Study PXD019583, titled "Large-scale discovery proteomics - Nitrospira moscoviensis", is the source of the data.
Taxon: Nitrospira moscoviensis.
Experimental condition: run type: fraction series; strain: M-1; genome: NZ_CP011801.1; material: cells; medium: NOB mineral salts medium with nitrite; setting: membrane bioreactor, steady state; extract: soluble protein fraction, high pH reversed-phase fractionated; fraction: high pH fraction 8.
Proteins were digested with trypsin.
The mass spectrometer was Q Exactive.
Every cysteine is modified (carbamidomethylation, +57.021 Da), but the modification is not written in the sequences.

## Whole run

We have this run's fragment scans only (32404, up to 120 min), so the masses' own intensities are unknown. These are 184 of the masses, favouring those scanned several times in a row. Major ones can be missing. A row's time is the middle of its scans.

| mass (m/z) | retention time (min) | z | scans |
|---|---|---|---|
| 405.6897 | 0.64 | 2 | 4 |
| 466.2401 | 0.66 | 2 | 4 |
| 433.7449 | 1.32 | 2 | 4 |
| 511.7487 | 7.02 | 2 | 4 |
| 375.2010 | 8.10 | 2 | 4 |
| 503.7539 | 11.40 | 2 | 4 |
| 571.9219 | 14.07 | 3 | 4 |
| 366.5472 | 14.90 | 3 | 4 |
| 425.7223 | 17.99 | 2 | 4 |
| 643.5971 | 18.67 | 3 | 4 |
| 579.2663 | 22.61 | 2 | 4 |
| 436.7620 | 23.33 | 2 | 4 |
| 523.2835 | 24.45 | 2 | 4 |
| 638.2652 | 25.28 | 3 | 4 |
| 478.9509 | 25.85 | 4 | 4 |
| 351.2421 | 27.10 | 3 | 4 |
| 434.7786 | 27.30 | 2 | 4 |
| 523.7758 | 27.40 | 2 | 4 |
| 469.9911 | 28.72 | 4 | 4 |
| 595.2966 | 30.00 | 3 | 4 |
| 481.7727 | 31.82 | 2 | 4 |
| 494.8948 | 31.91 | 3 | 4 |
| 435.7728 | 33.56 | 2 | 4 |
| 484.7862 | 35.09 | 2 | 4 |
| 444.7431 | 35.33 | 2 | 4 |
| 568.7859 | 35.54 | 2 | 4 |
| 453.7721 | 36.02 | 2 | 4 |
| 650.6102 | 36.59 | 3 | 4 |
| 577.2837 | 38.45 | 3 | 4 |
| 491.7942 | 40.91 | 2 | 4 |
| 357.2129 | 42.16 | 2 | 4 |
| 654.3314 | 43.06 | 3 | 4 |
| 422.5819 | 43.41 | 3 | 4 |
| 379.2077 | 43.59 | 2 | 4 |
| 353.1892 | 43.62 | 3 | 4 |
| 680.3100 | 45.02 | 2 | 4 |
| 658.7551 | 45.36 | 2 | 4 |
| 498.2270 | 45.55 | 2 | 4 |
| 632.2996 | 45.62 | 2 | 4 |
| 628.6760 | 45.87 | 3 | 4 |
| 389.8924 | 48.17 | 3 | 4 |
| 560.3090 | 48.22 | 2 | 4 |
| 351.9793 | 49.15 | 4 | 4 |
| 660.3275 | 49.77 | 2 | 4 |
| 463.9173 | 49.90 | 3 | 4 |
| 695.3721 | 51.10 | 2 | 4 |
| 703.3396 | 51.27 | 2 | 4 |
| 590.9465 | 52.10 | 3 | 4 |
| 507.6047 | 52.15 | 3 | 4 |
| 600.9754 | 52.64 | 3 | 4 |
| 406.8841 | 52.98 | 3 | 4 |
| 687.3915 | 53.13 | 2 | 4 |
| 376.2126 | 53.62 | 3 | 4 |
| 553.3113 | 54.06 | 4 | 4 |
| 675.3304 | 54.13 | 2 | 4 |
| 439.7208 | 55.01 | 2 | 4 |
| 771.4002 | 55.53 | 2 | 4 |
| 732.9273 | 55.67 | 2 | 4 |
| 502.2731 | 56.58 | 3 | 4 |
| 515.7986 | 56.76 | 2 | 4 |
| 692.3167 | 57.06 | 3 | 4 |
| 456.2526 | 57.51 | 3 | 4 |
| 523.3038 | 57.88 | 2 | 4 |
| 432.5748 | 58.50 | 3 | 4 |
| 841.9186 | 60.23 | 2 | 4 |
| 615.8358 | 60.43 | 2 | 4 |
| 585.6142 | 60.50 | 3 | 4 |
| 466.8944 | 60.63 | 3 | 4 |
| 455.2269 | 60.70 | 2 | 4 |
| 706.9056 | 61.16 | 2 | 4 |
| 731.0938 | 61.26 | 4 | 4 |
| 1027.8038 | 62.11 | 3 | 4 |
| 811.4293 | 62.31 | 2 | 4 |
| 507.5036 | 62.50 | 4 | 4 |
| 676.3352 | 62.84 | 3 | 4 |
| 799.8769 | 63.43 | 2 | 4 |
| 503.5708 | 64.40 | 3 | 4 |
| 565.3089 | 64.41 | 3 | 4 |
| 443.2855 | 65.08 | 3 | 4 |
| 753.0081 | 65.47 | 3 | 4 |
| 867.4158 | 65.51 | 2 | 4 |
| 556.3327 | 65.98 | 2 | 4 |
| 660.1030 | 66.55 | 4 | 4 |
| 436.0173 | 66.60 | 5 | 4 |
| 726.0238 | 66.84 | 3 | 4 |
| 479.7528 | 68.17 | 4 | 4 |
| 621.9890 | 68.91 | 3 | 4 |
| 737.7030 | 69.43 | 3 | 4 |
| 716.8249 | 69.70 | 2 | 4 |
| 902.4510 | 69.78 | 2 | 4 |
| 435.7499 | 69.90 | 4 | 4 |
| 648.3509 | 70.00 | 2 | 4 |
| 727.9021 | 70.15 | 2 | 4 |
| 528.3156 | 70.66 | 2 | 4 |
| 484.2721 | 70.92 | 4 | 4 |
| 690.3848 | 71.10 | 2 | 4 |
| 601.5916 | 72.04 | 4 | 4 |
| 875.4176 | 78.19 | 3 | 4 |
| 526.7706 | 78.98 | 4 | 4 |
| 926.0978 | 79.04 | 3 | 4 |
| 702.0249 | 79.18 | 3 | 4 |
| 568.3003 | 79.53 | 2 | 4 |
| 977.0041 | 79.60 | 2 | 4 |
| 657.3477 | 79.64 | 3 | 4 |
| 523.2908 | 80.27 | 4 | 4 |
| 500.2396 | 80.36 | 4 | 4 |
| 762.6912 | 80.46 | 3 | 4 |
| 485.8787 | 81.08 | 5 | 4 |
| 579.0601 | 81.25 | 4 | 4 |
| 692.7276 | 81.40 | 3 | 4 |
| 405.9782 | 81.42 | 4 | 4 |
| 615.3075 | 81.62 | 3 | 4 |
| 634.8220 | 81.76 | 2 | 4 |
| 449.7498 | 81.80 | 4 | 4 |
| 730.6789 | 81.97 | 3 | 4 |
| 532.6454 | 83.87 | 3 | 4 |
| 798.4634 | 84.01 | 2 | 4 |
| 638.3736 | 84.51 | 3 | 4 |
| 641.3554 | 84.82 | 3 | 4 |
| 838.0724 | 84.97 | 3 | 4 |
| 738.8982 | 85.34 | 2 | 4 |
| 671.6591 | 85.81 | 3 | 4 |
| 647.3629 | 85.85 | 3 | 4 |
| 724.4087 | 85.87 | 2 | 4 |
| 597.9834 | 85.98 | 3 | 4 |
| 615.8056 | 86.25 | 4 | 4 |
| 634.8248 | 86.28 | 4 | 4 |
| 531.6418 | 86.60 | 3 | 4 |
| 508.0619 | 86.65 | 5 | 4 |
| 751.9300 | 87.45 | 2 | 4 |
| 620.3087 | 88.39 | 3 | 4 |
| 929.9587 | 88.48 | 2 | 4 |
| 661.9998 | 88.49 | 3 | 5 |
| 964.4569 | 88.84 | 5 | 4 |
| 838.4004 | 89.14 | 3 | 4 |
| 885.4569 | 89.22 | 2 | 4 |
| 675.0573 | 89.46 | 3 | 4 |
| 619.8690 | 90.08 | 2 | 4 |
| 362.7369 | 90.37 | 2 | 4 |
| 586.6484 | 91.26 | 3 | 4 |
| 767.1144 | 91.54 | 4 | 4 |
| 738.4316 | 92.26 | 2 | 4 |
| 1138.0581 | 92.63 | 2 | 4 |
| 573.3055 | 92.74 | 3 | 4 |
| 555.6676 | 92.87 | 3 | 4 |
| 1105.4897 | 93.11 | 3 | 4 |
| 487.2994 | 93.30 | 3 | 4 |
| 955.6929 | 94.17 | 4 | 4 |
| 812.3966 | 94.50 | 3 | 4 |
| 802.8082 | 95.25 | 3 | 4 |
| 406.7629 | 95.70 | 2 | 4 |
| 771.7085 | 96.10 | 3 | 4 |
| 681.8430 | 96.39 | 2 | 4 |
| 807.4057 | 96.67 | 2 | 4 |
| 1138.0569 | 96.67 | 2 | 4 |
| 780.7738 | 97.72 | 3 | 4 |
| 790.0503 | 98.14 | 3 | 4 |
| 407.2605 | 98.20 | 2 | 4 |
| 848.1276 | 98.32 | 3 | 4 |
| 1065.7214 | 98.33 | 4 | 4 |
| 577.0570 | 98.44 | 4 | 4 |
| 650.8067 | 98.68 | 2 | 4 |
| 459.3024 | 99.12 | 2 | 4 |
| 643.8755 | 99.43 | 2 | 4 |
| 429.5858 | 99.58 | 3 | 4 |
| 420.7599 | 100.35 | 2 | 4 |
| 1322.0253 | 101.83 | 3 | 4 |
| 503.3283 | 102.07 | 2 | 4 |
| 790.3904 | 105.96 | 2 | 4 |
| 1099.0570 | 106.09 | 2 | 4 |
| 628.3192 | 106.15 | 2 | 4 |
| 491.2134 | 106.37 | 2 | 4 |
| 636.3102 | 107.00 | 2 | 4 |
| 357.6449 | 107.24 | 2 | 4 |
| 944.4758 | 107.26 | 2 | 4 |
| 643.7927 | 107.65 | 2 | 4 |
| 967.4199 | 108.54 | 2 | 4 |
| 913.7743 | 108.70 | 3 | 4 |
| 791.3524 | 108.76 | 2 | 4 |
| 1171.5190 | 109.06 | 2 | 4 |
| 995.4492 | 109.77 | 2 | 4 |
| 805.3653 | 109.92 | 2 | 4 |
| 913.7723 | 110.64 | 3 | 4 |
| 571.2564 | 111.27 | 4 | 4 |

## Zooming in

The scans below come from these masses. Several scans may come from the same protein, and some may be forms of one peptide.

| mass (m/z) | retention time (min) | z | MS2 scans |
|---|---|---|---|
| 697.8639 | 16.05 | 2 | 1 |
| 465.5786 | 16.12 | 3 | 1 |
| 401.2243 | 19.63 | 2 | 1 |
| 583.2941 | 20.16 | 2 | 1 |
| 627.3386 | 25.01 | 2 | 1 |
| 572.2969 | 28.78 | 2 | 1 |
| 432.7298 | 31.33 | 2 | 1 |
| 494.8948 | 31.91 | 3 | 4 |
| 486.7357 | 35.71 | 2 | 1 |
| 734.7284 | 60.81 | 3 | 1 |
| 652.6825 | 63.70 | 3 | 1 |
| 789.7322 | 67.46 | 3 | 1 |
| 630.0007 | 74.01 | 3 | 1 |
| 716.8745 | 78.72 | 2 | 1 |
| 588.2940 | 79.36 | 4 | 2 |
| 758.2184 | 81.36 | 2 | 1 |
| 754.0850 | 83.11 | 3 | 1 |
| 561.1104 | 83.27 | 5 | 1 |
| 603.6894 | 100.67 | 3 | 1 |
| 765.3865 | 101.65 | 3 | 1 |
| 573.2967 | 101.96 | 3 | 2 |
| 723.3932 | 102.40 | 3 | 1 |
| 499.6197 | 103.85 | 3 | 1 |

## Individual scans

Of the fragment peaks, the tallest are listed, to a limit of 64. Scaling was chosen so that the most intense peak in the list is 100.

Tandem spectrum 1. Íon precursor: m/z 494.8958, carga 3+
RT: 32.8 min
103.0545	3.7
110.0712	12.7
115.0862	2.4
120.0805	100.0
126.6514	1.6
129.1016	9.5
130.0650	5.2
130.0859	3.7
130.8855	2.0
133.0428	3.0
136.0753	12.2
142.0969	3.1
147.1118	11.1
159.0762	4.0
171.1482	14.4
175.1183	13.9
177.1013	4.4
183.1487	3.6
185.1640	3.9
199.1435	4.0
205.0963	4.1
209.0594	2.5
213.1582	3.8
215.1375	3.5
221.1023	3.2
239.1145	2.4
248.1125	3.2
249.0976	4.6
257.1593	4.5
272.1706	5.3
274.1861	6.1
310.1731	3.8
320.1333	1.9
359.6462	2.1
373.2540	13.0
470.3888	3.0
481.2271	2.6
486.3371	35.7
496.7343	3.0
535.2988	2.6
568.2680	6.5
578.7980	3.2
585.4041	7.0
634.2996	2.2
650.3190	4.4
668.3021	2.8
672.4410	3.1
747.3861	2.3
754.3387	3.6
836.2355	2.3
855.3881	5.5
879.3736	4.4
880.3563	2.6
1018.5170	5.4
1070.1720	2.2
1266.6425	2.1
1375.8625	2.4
Call: unidentified
Part of the spectrum fits: VVQHADCSVLVVR/3 at m/z 494.60, with y1 175.1183, b2 199.1435, y2 274.1861, y3 373.2540, y4 486.3371, b5 535.2988, y5 585.4041, y6 672.4410

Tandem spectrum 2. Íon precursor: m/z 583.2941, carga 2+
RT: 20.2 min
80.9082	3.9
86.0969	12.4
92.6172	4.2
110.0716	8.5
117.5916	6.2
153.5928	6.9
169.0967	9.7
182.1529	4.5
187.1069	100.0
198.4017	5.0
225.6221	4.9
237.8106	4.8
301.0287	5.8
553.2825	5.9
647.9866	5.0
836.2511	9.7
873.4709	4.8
Call: EPAHGTTAITPA (60%); alternatively another sequence or form (40%)
Peak labels:
m/z 187.1069: y2
m/z 86.0969: L/I immonium
m/z 169.0967: y2-18
m/z 110.0716: H immonium

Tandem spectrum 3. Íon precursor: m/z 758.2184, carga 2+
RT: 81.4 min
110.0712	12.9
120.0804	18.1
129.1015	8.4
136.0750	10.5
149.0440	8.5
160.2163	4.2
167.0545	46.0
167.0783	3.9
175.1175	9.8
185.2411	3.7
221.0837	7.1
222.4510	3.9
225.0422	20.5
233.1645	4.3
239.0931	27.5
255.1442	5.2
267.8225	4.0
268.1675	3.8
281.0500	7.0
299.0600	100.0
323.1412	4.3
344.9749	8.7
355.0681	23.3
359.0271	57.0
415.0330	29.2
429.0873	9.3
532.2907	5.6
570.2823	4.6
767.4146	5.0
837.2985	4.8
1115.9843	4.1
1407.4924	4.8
Call: no peptide assigned

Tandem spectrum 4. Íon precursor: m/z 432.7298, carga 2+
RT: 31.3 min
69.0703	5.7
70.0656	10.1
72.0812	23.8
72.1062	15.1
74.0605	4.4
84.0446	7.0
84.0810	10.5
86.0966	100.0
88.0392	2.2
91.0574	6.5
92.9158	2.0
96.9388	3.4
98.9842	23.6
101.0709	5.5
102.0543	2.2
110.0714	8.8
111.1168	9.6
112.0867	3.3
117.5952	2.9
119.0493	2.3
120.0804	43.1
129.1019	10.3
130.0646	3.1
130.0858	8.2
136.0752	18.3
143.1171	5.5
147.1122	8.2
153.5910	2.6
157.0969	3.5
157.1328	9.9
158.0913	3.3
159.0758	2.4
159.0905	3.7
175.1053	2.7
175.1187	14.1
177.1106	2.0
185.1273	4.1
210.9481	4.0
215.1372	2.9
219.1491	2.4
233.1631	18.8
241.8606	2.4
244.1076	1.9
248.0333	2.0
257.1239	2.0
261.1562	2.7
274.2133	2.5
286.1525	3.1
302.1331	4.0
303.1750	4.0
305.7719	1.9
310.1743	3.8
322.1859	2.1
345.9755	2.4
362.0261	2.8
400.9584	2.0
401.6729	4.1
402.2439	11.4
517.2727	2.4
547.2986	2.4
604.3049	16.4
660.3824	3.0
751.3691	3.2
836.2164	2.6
Call: LFSDVAGR (99%)
Peak labels:
m/z 86.0966: L/I immonium
m/z 120.0804: F immonium
m/z 72.0812: V immonium
m/z 233.1631: a2
m/z 604.3049: y6
m/z 175.1187: y1
m/z 402.2439: y4
m/z 302.1331: SDV internal
m/z 303.1750: y3
m/z 112.0867: R-17 immonium
m/z 158.0913: y1-17
m/z 751.3691: y7
m/z 286.1525: y3-17
m/z 261.1562: b2
m/z 517.2727: y5
m/z 88.0392: D immonium

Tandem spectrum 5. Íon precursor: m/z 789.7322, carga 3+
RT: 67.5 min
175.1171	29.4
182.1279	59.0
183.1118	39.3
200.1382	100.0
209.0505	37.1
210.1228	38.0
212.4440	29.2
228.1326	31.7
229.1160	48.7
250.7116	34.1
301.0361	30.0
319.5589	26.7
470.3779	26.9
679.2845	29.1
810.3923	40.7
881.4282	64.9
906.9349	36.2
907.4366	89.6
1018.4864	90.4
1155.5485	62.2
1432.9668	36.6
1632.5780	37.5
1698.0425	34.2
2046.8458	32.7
Call: QVLDVPLYHFHHAGGGFSVMR (90%)
Peak labels:
m/z 200.1382: a2
m/z 1018.4864: y10
m/z 881.4282: y9
m/z 1155.5485: y11
m/z 229.1160: LD internal
m/z 810.3923: y8
m/z 210.1228: b2-18
m/z 906.9349: y16^2
m/z 228.1326: b2
m/z 175.1171: y1

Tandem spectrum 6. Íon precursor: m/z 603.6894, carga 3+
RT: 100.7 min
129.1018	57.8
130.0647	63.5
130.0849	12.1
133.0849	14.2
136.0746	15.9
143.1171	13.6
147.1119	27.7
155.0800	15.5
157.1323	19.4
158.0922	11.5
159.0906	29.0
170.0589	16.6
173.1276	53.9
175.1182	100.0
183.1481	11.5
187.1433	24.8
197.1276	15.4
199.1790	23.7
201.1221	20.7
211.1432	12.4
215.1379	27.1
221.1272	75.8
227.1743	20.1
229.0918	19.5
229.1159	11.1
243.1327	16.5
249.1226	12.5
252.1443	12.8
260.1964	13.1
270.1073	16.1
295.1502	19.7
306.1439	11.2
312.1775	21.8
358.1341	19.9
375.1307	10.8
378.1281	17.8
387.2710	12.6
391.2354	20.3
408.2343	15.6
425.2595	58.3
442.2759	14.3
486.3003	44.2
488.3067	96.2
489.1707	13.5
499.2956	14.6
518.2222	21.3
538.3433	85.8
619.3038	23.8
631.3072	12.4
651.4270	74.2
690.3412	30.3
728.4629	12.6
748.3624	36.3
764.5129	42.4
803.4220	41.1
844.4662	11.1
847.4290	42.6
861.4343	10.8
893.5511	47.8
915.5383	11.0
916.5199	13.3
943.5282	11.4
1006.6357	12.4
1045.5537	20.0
Call: ALKDFDILELLIIHR (99%)
Peak labels:
m/z 175.1182: y1
m/z 538.3433: y4
m/z 651.4270: y5
m/z 425.2595: y3
m/z 893.5511: y7
m/z 764.5129: y6
m/z 803.4220: b7
m/z 690.3412: b6
m/z 312.1775: y2
m/z 1045.5537: b9
m/z 295.1502: y2-17
m/z 157.1323: a2
m/z 378.1281: DFD internal
m/z 408.2343: y3-17
m/z 1006.6357: y8
m/z 158.0922: y1-17

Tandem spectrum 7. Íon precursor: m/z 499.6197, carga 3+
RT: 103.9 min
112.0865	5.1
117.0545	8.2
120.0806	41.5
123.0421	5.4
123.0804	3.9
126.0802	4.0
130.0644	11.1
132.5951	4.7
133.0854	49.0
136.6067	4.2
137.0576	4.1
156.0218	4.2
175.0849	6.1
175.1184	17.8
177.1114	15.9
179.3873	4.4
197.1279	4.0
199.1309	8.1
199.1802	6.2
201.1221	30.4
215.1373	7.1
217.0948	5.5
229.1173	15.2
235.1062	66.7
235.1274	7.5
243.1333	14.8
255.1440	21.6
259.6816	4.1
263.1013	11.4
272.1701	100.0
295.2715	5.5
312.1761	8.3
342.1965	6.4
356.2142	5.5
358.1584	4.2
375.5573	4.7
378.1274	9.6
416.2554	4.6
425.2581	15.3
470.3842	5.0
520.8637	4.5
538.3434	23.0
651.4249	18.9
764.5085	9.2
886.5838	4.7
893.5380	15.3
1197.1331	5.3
Relative to scan 6, the neutral mass is about 312.21 Da lighter. Shared peaks include scan 6's y1, y2, y3, y4, y5 and y6. Shifted by that mass: that scan's b6 to 378.1274 (b3 here).
Call: DFDILELLIIHR (99%)
Peak labels:
m/z 235.1062: a2
m/z 120.0806: F immonium
m/z 538.3434: y4
m/z 651.4249: y5
m/z 175.1184: y1
m/z 425.2581: y3
m/z 263.1013: b2
m/z 378.1274: b3
m/z 764.5085: y6
m/z 312.1761: y2
m/z 356.2142: ILE internal
m/z 112.0865: R-17 immonium

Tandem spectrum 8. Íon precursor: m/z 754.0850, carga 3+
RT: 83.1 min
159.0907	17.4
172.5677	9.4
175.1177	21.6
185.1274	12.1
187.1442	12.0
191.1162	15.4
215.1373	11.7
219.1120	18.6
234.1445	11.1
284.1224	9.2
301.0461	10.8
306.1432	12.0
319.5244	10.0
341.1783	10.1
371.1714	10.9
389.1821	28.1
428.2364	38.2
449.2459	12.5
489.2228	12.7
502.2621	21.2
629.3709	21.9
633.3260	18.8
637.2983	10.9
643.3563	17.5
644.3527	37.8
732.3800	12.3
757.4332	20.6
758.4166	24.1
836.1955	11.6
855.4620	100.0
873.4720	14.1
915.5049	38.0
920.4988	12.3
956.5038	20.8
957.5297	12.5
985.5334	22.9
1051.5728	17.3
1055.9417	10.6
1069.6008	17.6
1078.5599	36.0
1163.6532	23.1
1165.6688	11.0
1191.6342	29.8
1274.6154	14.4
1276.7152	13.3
Call: RPYLLNSAYLLTPEGQVLGR (90%)
Peak labels:
m/z 855.4620: y8
m/z 428.2364: y8^2
m/z 915.5049: b8
m/z 644.3527: b11-17^2
m/z 1078.5599: b9
m/z 1191.6342: b10
m/z 758.4166: y7
m/z 1163.6532: a10
m/z 629.3709: y6
m/z 175.1177: y1
m/z 956.5038: y9
m/z 757.4332: b6
m/z 1069.6008: y10
m/z 1051.5728: y10-18
m/z 449.2459: b8-18^2
m/z 187.1442: LT-28 internal
m/z 215.1373: LT internal
m/z 1165.6688: y11-17
m/z 284.1224: PEG internal

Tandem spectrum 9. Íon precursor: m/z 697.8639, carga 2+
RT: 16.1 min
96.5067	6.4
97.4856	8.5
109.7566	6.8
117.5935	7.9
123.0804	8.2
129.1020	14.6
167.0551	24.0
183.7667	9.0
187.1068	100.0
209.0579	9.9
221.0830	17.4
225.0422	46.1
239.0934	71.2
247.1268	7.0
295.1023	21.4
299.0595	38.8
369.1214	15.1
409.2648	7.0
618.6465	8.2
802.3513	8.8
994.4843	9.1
Call: TKEPAHGTTAITPA (60%); alternatively another sequence or form (40%)
Peak labels:
m/z 187.1068: y2
m/z 994.4843: b10

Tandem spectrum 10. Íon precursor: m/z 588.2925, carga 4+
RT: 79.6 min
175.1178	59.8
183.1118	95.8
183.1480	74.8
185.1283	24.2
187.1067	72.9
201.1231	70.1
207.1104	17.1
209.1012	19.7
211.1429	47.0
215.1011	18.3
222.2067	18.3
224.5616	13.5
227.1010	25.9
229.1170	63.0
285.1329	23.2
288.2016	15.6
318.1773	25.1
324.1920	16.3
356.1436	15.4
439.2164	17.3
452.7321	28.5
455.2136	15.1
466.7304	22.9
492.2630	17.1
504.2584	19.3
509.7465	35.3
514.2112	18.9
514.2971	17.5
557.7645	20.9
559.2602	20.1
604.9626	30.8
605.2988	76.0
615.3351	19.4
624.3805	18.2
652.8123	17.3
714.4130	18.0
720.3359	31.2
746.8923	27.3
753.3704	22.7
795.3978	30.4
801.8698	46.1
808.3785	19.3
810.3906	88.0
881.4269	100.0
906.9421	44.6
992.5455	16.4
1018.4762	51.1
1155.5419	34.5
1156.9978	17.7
Compared with scan 5, the neutral mass is about 17.03 Da lighter. Recurring here: that scan's y1, y8, y9, y10, y11 and y16^2.
Call: (pyro)-QVLDVPLYHFHHAGGGFSVMR (99%)
Peak labels:
m/z 881.4269: y9
m/z 183.1118: a2
m/z 810.3906: y8
m/z 183.1480: PL-28 internal
m/z 187.1067: SV internal
m/z 201.1231: LD-28 internal
m/z 229.1170: LD internal
m/z 175.1178: y1
m/z 1018.4762: y10
m/z 211.1429: PL internal
m/z 801.8698: y14^2
m/z 906.9421: y16^2
m/z 509.7465: y10^2
m/z 1155.5419: y11
m/z 720.3359: y13^2
m/z 604.9626: y16^3
m/z 285.1329: HF internal
m/z 753.3704: y7
m/z 209.1012: HA internal
m/z 215.1011: DV internal
m/z 439.2164: b4
m/z 492.2630: y4
m/z 324.1920: b3

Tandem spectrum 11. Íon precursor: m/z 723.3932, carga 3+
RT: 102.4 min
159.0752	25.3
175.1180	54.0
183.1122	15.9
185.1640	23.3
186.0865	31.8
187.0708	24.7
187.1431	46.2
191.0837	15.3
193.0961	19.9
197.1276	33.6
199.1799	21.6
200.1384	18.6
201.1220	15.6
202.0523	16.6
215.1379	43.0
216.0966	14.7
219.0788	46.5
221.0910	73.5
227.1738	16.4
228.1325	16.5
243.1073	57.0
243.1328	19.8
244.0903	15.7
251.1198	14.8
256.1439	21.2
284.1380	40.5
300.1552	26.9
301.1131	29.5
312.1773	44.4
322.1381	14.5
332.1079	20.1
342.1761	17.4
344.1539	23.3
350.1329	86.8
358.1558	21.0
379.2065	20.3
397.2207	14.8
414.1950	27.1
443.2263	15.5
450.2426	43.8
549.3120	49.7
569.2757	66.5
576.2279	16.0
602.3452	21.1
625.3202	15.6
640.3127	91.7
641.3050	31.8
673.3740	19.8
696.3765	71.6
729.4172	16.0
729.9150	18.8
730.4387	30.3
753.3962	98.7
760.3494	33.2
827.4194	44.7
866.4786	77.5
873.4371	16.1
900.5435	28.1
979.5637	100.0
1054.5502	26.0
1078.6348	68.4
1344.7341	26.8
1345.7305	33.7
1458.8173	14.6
Call: YGEITIGENIVLIIAGAEHR (99%)
Peak labels:
m/z 979.5637: y9
m/z 753.3962: y7
m/z 640.3127: y6
m/z 350.1329: b3
m/z 866.4786: y8
m/z 221.0910: b2
m/z 1078.6348: y10
m/z 569.2757: y5
m/z 175.1180: y1
m/z 312.1773: y2
m/z 301.1131: GEN internal
m/z 414.1950: IGEN internal
m/z 300.1552: GEI internal
m/z 193.0961: a2
m/z 322.1381: a3
Probably co-isolated: AM(ox)LEDIAILTGGQVISEDLGIKLENVK/4 at m/z 722.14, with b2 219.0788, b5 576.2279, y5 602.3452, y6 730.4387, b7 760.3494, b8 873.4371, y8 900.5435, y12 1344.7341

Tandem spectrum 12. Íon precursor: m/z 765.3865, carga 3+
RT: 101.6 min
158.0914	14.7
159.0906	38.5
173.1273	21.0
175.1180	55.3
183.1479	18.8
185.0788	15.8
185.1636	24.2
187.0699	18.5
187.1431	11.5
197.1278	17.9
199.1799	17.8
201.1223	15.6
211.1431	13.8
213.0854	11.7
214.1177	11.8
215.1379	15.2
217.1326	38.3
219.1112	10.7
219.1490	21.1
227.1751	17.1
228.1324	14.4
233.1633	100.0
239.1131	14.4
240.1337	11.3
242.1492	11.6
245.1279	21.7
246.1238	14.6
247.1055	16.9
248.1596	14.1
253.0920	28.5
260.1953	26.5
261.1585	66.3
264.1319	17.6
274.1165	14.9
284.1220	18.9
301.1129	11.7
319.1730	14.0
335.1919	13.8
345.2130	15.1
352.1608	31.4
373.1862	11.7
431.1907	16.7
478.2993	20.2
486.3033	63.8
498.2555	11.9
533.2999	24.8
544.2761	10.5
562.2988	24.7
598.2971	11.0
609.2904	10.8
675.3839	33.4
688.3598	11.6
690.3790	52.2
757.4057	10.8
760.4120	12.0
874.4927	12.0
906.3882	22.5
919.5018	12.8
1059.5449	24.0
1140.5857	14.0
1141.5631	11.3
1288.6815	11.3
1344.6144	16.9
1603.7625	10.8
Call: IFVNSMSDLFHEAIPDAFIK (90%)
Peak labels:
m/z 233.1633: a2
m/z 261.1585: b2
m/z 690.3790: y6
m/z 260.1953: y2
m/z 478.2993: y4
m/z 284.1220: PDA internal
m/z 431.1907: PDAF internal
m/z 1140.5857: y10
m/z 874.4927: y8
m/z 544.2761: b5-17

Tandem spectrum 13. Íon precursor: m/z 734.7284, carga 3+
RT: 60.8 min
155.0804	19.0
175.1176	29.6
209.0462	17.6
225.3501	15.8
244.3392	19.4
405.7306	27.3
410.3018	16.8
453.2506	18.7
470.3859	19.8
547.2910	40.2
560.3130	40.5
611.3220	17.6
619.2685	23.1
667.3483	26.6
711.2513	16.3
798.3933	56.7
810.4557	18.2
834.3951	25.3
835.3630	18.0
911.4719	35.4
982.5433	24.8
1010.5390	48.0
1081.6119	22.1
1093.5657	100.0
Call: RNPEGLMLVVPADHIVTGQR (90%)
Peak labels:
m/z 1093.5657: y10
m/z 798.3933: b7
m/z 1010.5390: b9
m/z 560.3130: y5
m/z 547.2910: y10^2
m/z 911.4719: b8
m/z 175.1176: y1
m/z 405.7306: y7^2
m/z 667.3483: b6
m/z 982.5433: a9
m/z 810.4557: y7

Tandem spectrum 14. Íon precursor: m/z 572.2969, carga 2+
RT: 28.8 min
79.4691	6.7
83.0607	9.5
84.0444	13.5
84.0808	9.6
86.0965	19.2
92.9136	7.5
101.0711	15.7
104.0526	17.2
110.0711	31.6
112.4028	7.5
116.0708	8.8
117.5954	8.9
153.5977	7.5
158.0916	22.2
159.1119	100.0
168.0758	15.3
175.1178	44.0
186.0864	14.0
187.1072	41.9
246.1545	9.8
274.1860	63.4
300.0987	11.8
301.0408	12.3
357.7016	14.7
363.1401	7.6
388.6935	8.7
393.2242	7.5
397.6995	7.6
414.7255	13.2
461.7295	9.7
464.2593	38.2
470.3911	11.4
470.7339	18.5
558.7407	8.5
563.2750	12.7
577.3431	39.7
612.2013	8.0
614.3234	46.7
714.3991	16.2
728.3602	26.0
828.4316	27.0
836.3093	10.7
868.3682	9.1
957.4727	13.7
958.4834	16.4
Call: SVENHLAFAR (99%)
Peak labels:
m/z 159.1119: a2
m/z 175.1178: y1
m/z 187.1072: b2
m/z 577.3431: y5
m/z 464.2593: y4
m/z 110.0711: H immonium
m/z 828.4316: y7
m/z 158.0916: y1-17
m/z 86.0965: L/I immonium
m/z 470.7339: y8-17^2
m/z 958.4834: y8 13C
m/z 714.3991: y6
m/z 357.7016: y6^2
m/z 957.4727: y8
m/z 84.0444: E-18 immonium
m/z 414.7255: y7^2
m/z 246.1545: y2
m/z 393.2242: y3

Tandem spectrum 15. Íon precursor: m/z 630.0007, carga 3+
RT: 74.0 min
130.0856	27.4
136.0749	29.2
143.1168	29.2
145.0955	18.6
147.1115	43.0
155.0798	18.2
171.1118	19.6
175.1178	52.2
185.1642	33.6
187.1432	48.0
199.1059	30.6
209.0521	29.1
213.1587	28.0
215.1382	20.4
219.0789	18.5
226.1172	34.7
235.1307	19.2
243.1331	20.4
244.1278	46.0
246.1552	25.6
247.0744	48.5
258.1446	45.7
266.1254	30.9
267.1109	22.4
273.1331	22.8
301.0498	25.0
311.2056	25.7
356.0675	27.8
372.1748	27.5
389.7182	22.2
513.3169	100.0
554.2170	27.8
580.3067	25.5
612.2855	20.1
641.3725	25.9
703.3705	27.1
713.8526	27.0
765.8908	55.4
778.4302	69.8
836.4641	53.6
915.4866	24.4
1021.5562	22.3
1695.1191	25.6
Call: AATILEEIMHHQPALGR as its M+1 isotope (99%)
Peak labels:
m/z 513.3169: y5
m/z 778.4302: y7
m/z 765.8908: y13^2
m/z 175.1178: y1
m/z 244.1278: b3
m/z 226.1172: b3-18
m/z 372.1748: LEE internal
m/z 641.3725: y6
m/z 580.3067: y10^2
m/z 915.4866: y8
m/z 389.7182: y7^2

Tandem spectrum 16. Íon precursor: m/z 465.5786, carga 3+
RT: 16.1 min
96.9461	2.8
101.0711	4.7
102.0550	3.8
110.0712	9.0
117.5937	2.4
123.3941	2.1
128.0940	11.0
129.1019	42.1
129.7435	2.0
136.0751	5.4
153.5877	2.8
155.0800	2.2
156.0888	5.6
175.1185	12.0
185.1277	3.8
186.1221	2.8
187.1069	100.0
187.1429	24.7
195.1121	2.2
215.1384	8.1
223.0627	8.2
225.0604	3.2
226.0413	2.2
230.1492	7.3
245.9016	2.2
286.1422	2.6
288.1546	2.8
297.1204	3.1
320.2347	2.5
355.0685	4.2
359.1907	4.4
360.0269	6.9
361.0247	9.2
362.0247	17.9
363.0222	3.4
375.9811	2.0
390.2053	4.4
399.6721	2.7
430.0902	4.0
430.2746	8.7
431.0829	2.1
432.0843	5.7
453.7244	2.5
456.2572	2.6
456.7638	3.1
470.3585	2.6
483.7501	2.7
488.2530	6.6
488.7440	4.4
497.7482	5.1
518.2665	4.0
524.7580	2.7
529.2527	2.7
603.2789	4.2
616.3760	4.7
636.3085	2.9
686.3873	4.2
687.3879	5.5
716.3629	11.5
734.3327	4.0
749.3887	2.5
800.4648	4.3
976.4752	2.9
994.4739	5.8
Call: TKEPAHGTTAITPA (90%)
Peak labels:
m/z 187.1069: y2
m/z 110.0712: H immonium
m/z 230.1492: b2
m/z 497.7482: b10^2
m/z 488.7440: b10-18^2
m/z 359.1907: b3
m/z 102.0550: E immonium
m/z 976.4752: b10-18
m/z 288.1546: y3

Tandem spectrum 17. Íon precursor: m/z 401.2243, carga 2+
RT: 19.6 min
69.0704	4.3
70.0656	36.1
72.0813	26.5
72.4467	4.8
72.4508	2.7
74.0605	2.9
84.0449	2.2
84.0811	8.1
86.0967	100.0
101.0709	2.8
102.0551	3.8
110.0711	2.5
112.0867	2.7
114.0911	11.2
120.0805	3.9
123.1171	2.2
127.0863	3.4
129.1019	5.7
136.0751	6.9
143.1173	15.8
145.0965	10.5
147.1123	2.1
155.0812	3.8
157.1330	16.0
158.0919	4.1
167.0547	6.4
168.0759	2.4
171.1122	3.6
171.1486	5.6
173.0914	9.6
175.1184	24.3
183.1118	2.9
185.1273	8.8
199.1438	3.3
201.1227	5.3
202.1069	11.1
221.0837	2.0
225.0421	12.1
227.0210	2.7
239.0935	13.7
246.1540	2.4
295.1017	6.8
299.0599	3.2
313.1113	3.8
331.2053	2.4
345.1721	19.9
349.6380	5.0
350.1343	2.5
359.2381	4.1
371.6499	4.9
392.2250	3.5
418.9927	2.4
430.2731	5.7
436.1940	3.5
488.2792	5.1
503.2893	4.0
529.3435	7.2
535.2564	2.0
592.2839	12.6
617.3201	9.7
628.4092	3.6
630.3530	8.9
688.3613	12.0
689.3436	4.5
Call: IAEELAR (65%); alternatively IAEEAIR (35%)
The evidence is split between these peptides.
Peak labels under the best match:
m/z 86.0967: L/I immonium
m/z 175.1184: y1
m/z 157.1330: a2
m/z 688.3613: y6
m/z 617.3201: y5
m/z 185.1273: b2
m/z 488.2792: y4
m/z 158.0919: y1-17
m/z 359.2381: y3
m/z 102.0551: E immonium
m/z 392.2250: precursor-18^2
m/z 112.0867: R-17 immonium
m/z 246.1540: y2
m/z 84.0449: E-18 immonium

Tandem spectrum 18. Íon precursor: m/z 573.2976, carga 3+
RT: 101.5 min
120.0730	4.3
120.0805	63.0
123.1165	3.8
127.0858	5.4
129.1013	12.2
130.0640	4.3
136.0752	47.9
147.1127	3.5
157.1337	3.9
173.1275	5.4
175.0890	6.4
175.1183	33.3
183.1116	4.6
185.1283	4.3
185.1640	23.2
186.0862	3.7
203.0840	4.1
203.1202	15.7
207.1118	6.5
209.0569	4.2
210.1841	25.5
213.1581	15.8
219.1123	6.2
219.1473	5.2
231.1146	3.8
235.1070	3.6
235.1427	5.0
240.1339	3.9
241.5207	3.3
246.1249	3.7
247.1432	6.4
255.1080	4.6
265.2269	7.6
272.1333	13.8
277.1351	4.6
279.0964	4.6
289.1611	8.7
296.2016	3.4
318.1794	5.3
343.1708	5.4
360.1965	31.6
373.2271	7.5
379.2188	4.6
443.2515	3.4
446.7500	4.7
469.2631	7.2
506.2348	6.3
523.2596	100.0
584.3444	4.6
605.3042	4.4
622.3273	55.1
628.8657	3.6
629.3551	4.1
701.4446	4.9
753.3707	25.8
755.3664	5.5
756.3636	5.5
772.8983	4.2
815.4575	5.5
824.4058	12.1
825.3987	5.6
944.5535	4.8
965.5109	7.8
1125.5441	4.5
Call: no peptide assigned

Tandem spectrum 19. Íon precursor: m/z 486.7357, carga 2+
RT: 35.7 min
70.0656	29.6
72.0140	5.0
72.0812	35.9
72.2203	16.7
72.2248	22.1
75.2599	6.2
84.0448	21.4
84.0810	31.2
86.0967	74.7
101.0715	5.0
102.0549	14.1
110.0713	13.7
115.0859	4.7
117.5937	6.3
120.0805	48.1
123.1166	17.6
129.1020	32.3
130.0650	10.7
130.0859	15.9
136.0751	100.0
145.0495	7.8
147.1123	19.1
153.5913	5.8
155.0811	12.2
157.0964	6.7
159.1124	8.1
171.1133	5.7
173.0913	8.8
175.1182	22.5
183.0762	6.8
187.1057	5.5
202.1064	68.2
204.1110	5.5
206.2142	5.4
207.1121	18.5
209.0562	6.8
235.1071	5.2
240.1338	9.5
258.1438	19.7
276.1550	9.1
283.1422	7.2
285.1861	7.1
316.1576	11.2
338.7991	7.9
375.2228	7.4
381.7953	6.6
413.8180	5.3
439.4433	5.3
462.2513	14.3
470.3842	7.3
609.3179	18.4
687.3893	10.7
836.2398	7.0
Call: EAYFSVEK (99%)
Peak labels:
m/z 136.0751: Y immonium
m/z 120.0805: F immonium
m/z 72.0812: V immonium
m/z 129.1020: y1-18
m/z 84.0810: K-17 immonium
m/z 84.0448: E-18 immonium
m/z 258.1438: y2-18
m/z 147.1123: y1
m/z 609.3179: y5
m/z 130.0859: y1-17
m/z 462.2513: y4
m/z 102.0549: a1
m/z 276.1550: y2
m/z 173.0913: a2
m/z 375.2228: y3
m/z 183.0762: b2-18

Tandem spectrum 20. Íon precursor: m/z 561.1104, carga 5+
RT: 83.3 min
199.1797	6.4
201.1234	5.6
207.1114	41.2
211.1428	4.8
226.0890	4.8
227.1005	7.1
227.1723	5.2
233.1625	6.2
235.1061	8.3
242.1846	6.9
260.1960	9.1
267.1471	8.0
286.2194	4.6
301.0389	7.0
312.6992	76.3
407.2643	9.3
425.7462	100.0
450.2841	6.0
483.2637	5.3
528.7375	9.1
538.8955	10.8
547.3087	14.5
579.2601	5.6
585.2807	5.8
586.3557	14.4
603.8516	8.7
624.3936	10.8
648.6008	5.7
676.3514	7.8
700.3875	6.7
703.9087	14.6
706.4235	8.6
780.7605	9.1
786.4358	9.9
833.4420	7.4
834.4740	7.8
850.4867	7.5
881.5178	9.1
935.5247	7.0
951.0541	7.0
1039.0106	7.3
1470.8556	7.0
Call: LPSFGEATTHQLISLLKDPEPPVRR (90%)
Peak labels:
m/z 425.7462: y7^2
m/z 312.6992: y5^2
m/z 207.1114: SF-28 internal
m/z 703.9087: y12^2
m/z 547.3087: y9^2
m/z 624.3936: y5
m/z 786.4358: y21^3
m/z 603.8516: y10^2
m/z 235.1061: SF internal
m/z 850.4867: y7
m/z 227.1005: PE internal
m/z 242.1846: LK internal
m/z 450.2841: PPVR internal
m/z 585.2807: b11^2
m/z 201.1234: IS internal
m/z 483.2637: y8^2
m/z 211.1428: b2

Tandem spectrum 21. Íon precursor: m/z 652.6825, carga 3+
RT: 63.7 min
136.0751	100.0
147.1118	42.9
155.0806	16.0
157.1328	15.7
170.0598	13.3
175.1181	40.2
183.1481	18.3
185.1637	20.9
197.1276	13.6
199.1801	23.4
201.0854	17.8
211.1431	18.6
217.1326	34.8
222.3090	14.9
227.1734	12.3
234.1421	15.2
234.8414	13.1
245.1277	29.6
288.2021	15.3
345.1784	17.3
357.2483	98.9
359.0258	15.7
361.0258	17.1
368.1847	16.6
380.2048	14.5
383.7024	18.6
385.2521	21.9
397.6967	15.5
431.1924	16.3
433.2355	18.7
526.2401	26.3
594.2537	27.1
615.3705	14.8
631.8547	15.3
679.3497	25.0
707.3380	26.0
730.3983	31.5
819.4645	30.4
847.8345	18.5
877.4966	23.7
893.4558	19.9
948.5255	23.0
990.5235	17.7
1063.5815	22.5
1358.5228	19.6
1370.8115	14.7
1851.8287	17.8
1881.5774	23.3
Call: YDKHHLVPFGEYIPLK (90%)
Peak labels:
m/z 136.0751: Y immonium
m/z 357.2483: y3
m/z 147.1118: y1
m/z 819.4645: y7
m/z 594.2537: PFGEY internal
m/z 526.2401: b4-18
m/z 707.3380: PFGEYI internal
m/z 948.5255: y8-18
m/z 1063.5815: y9
m/z 893.4558: b7
m/z 990.5235: b8
m/z 431.1924: PFGE internal
m/z 397.6967: b6^2

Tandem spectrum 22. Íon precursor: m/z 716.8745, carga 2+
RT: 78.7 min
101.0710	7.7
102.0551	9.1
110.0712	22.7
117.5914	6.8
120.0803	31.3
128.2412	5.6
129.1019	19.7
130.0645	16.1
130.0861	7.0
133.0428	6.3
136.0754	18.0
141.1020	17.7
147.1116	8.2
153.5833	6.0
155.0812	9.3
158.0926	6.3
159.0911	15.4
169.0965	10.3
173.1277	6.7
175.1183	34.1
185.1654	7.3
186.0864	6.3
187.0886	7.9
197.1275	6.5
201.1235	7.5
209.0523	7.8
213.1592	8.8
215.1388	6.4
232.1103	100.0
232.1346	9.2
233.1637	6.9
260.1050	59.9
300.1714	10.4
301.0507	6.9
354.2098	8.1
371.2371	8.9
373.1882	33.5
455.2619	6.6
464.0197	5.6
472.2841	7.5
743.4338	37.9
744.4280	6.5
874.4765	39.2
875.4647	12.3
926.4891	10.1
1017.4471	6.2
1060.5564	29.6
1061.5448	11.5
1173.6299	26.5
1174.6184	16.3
Call: CVLWMGTLTPVR (99%)
Peak labels:
m/z 232.1103: a2
m/z 260.1050: b2
m/z 874.4765: y8
m/z 743.4338: y7
m/z 175.1183: y1
m/z 373.1882: b3
m/z 1060.5564: y9
m/z 1173.6299: y10
m/z 159.0911: W immonium
m/z 300.1714: LW internal
m/z 371.2371: y3
m/z 213.1592: VL internal
m/z 354.2098: y3-17
m/z 472.2841: y4
m/z 185.1654: VL-28 internal
m/z 455.2619: y4-17
m/z 197.1275: PV internal
m/z 215.1388: TL internal
m/z 158.0926: y1-17
m/z 133.0428: a1

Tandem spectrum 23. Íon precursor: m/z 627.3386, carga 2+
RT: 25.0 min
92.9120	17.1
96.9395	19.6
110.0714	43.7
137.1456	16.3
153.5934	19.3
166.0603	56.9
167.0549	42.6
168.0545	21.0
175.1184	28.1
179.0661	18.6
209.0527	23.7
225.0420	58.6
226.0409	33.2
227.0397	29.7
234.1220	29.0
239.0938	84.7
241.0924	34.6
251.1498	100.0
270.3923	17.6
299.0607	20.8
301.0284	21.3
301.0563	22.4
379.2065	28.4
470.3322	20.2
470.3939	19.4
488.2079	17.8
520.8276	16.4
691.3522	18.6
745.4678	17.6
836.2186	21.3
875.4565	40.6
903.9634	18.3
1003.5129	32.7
Call: IHQLAAQYPGR (90%)
Peak labels:
m/z 251.1498: b2
m/z 110.0714: H immonium
m/z 875.4565: y8
m/z 1003.5129: y9
m/z 379.2065: b3
m/z 175.1184: y1
m/z 691.3522: y6

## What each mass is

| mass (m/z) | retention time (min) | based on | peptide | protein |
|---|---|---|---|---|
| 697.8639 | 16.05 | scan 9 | TKEPAHGTTAITPA (uncertain) | lnt, if the peptide is right |
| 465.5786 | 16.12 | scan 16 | TKEPAHGTTAITPA | lnt |
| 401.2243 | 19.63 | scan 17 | IAEELAR (uncertain) | thiI, if the peptide is right |
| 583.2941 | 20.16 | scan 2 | EPAHGTTAITPA (uncertain) | lnt, if the peptide is right |
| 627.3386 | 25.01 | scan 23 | IHQLAAQYPGR | Uncharacterized protein (A0A0K2GB05) |
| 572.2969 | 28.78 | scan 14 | SVENHLAFAR | lnt |
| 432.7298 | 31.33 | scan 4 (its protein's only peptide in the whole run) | LFSDVAGR | rplQ (rests on one peptide) |
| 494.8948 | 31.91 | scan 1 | unknown | - |
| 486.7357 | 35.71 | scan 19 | EAYFSVEK | thiI |
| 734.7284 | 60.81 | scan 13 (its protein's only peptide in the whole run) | RNPEGLMLVVPADHIVTGQR | cpsB (rests on one peptide) |
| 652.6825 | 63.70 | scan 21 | YDKHHLVPFGEYIPLK | lnt |
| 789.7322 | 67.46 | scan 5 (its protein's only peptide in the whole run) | QVLDVPLYHFHHAGGGFSVMR | PepSY domain-containing protein (A0A0K2GAZ8) (rests on one peptide) |
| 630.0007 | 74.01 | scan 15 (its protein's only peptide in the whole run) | AATILEEIMHHQPALGR as its M+1 isotope | cpsB (rests on one peptide) |
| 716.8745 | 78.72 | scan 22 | CVLWMGTLTPVR | Uncharacterized protein (A0A0K2GB05) |
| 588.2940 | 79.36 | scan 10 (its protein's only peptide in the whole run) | (pyro)-QVLDVPLYHFHHAGGGFSVMR | PepSY domain-containing protein (A0A0K2GAZ8) (rests on one peptide) |
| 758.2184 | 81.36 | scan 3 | unknown | - |
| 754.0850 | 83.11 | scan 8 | RPYLLNSAYLLTPEGQVLGR | lnt |
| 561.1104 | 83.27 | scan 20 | LPSFGEATTHQLISLLKDPEPPVRR | HEAT repeat domain-containing protein (A0A0K2G6S4) |
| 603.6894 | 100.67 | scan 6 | ALKDFDILELLIIHR | Molybdopterin synthase catalytic subunit (A0A0K2GA93) |
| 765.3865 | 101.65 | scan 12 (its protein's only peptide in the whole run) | IFVNSMSDLFHEAIPDAFIK | Putative phage protein Gp37/Gp68 (A0A0K2GES2) (rests on one peptide) |
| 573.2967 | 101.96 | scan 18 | unknown | - |
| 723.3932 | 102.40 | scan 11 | YGEITIGENIVLIIAGAEHR | Molybdopterin synthase catalytic subunit (A0A0K2GA93) |
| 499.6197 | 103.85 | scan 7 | DFDILELLIIHR | Molybdopterin synthase catalytic subunit (A0A0K2GA93) |

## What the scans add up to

- Scans 6, 7 and 11: 3 peptides of Molybdopterin synthase catalytic subunit (NITMOv2_1438, A0A0K2GA93). These scans cover residues 187-221 of its 258 residues.
- Scans 8, 14, 16 and 21: 4 peptides of Apolipoprotein N-acyltransferase (lnt, A0A0K2GCV3). These scans cover residues 320-355, 448-457 and 524-537 of its 537 residues. Scans 2 and 9 may belong here too.
- Scans 13 and 15: 2 peptides of mannose-1-phosphate guanylyltransferase (cpsB, A0A0K2GG84). These scans cover residues 151-170 and 256-272 of its 525 residues.
- Scans 22 and 23: 2 peptides of Uncharacterized protein (NITMOv2_1731, A0A0K2GB05). These scans cover residues 133-143 and 206-217 of its 412 residues.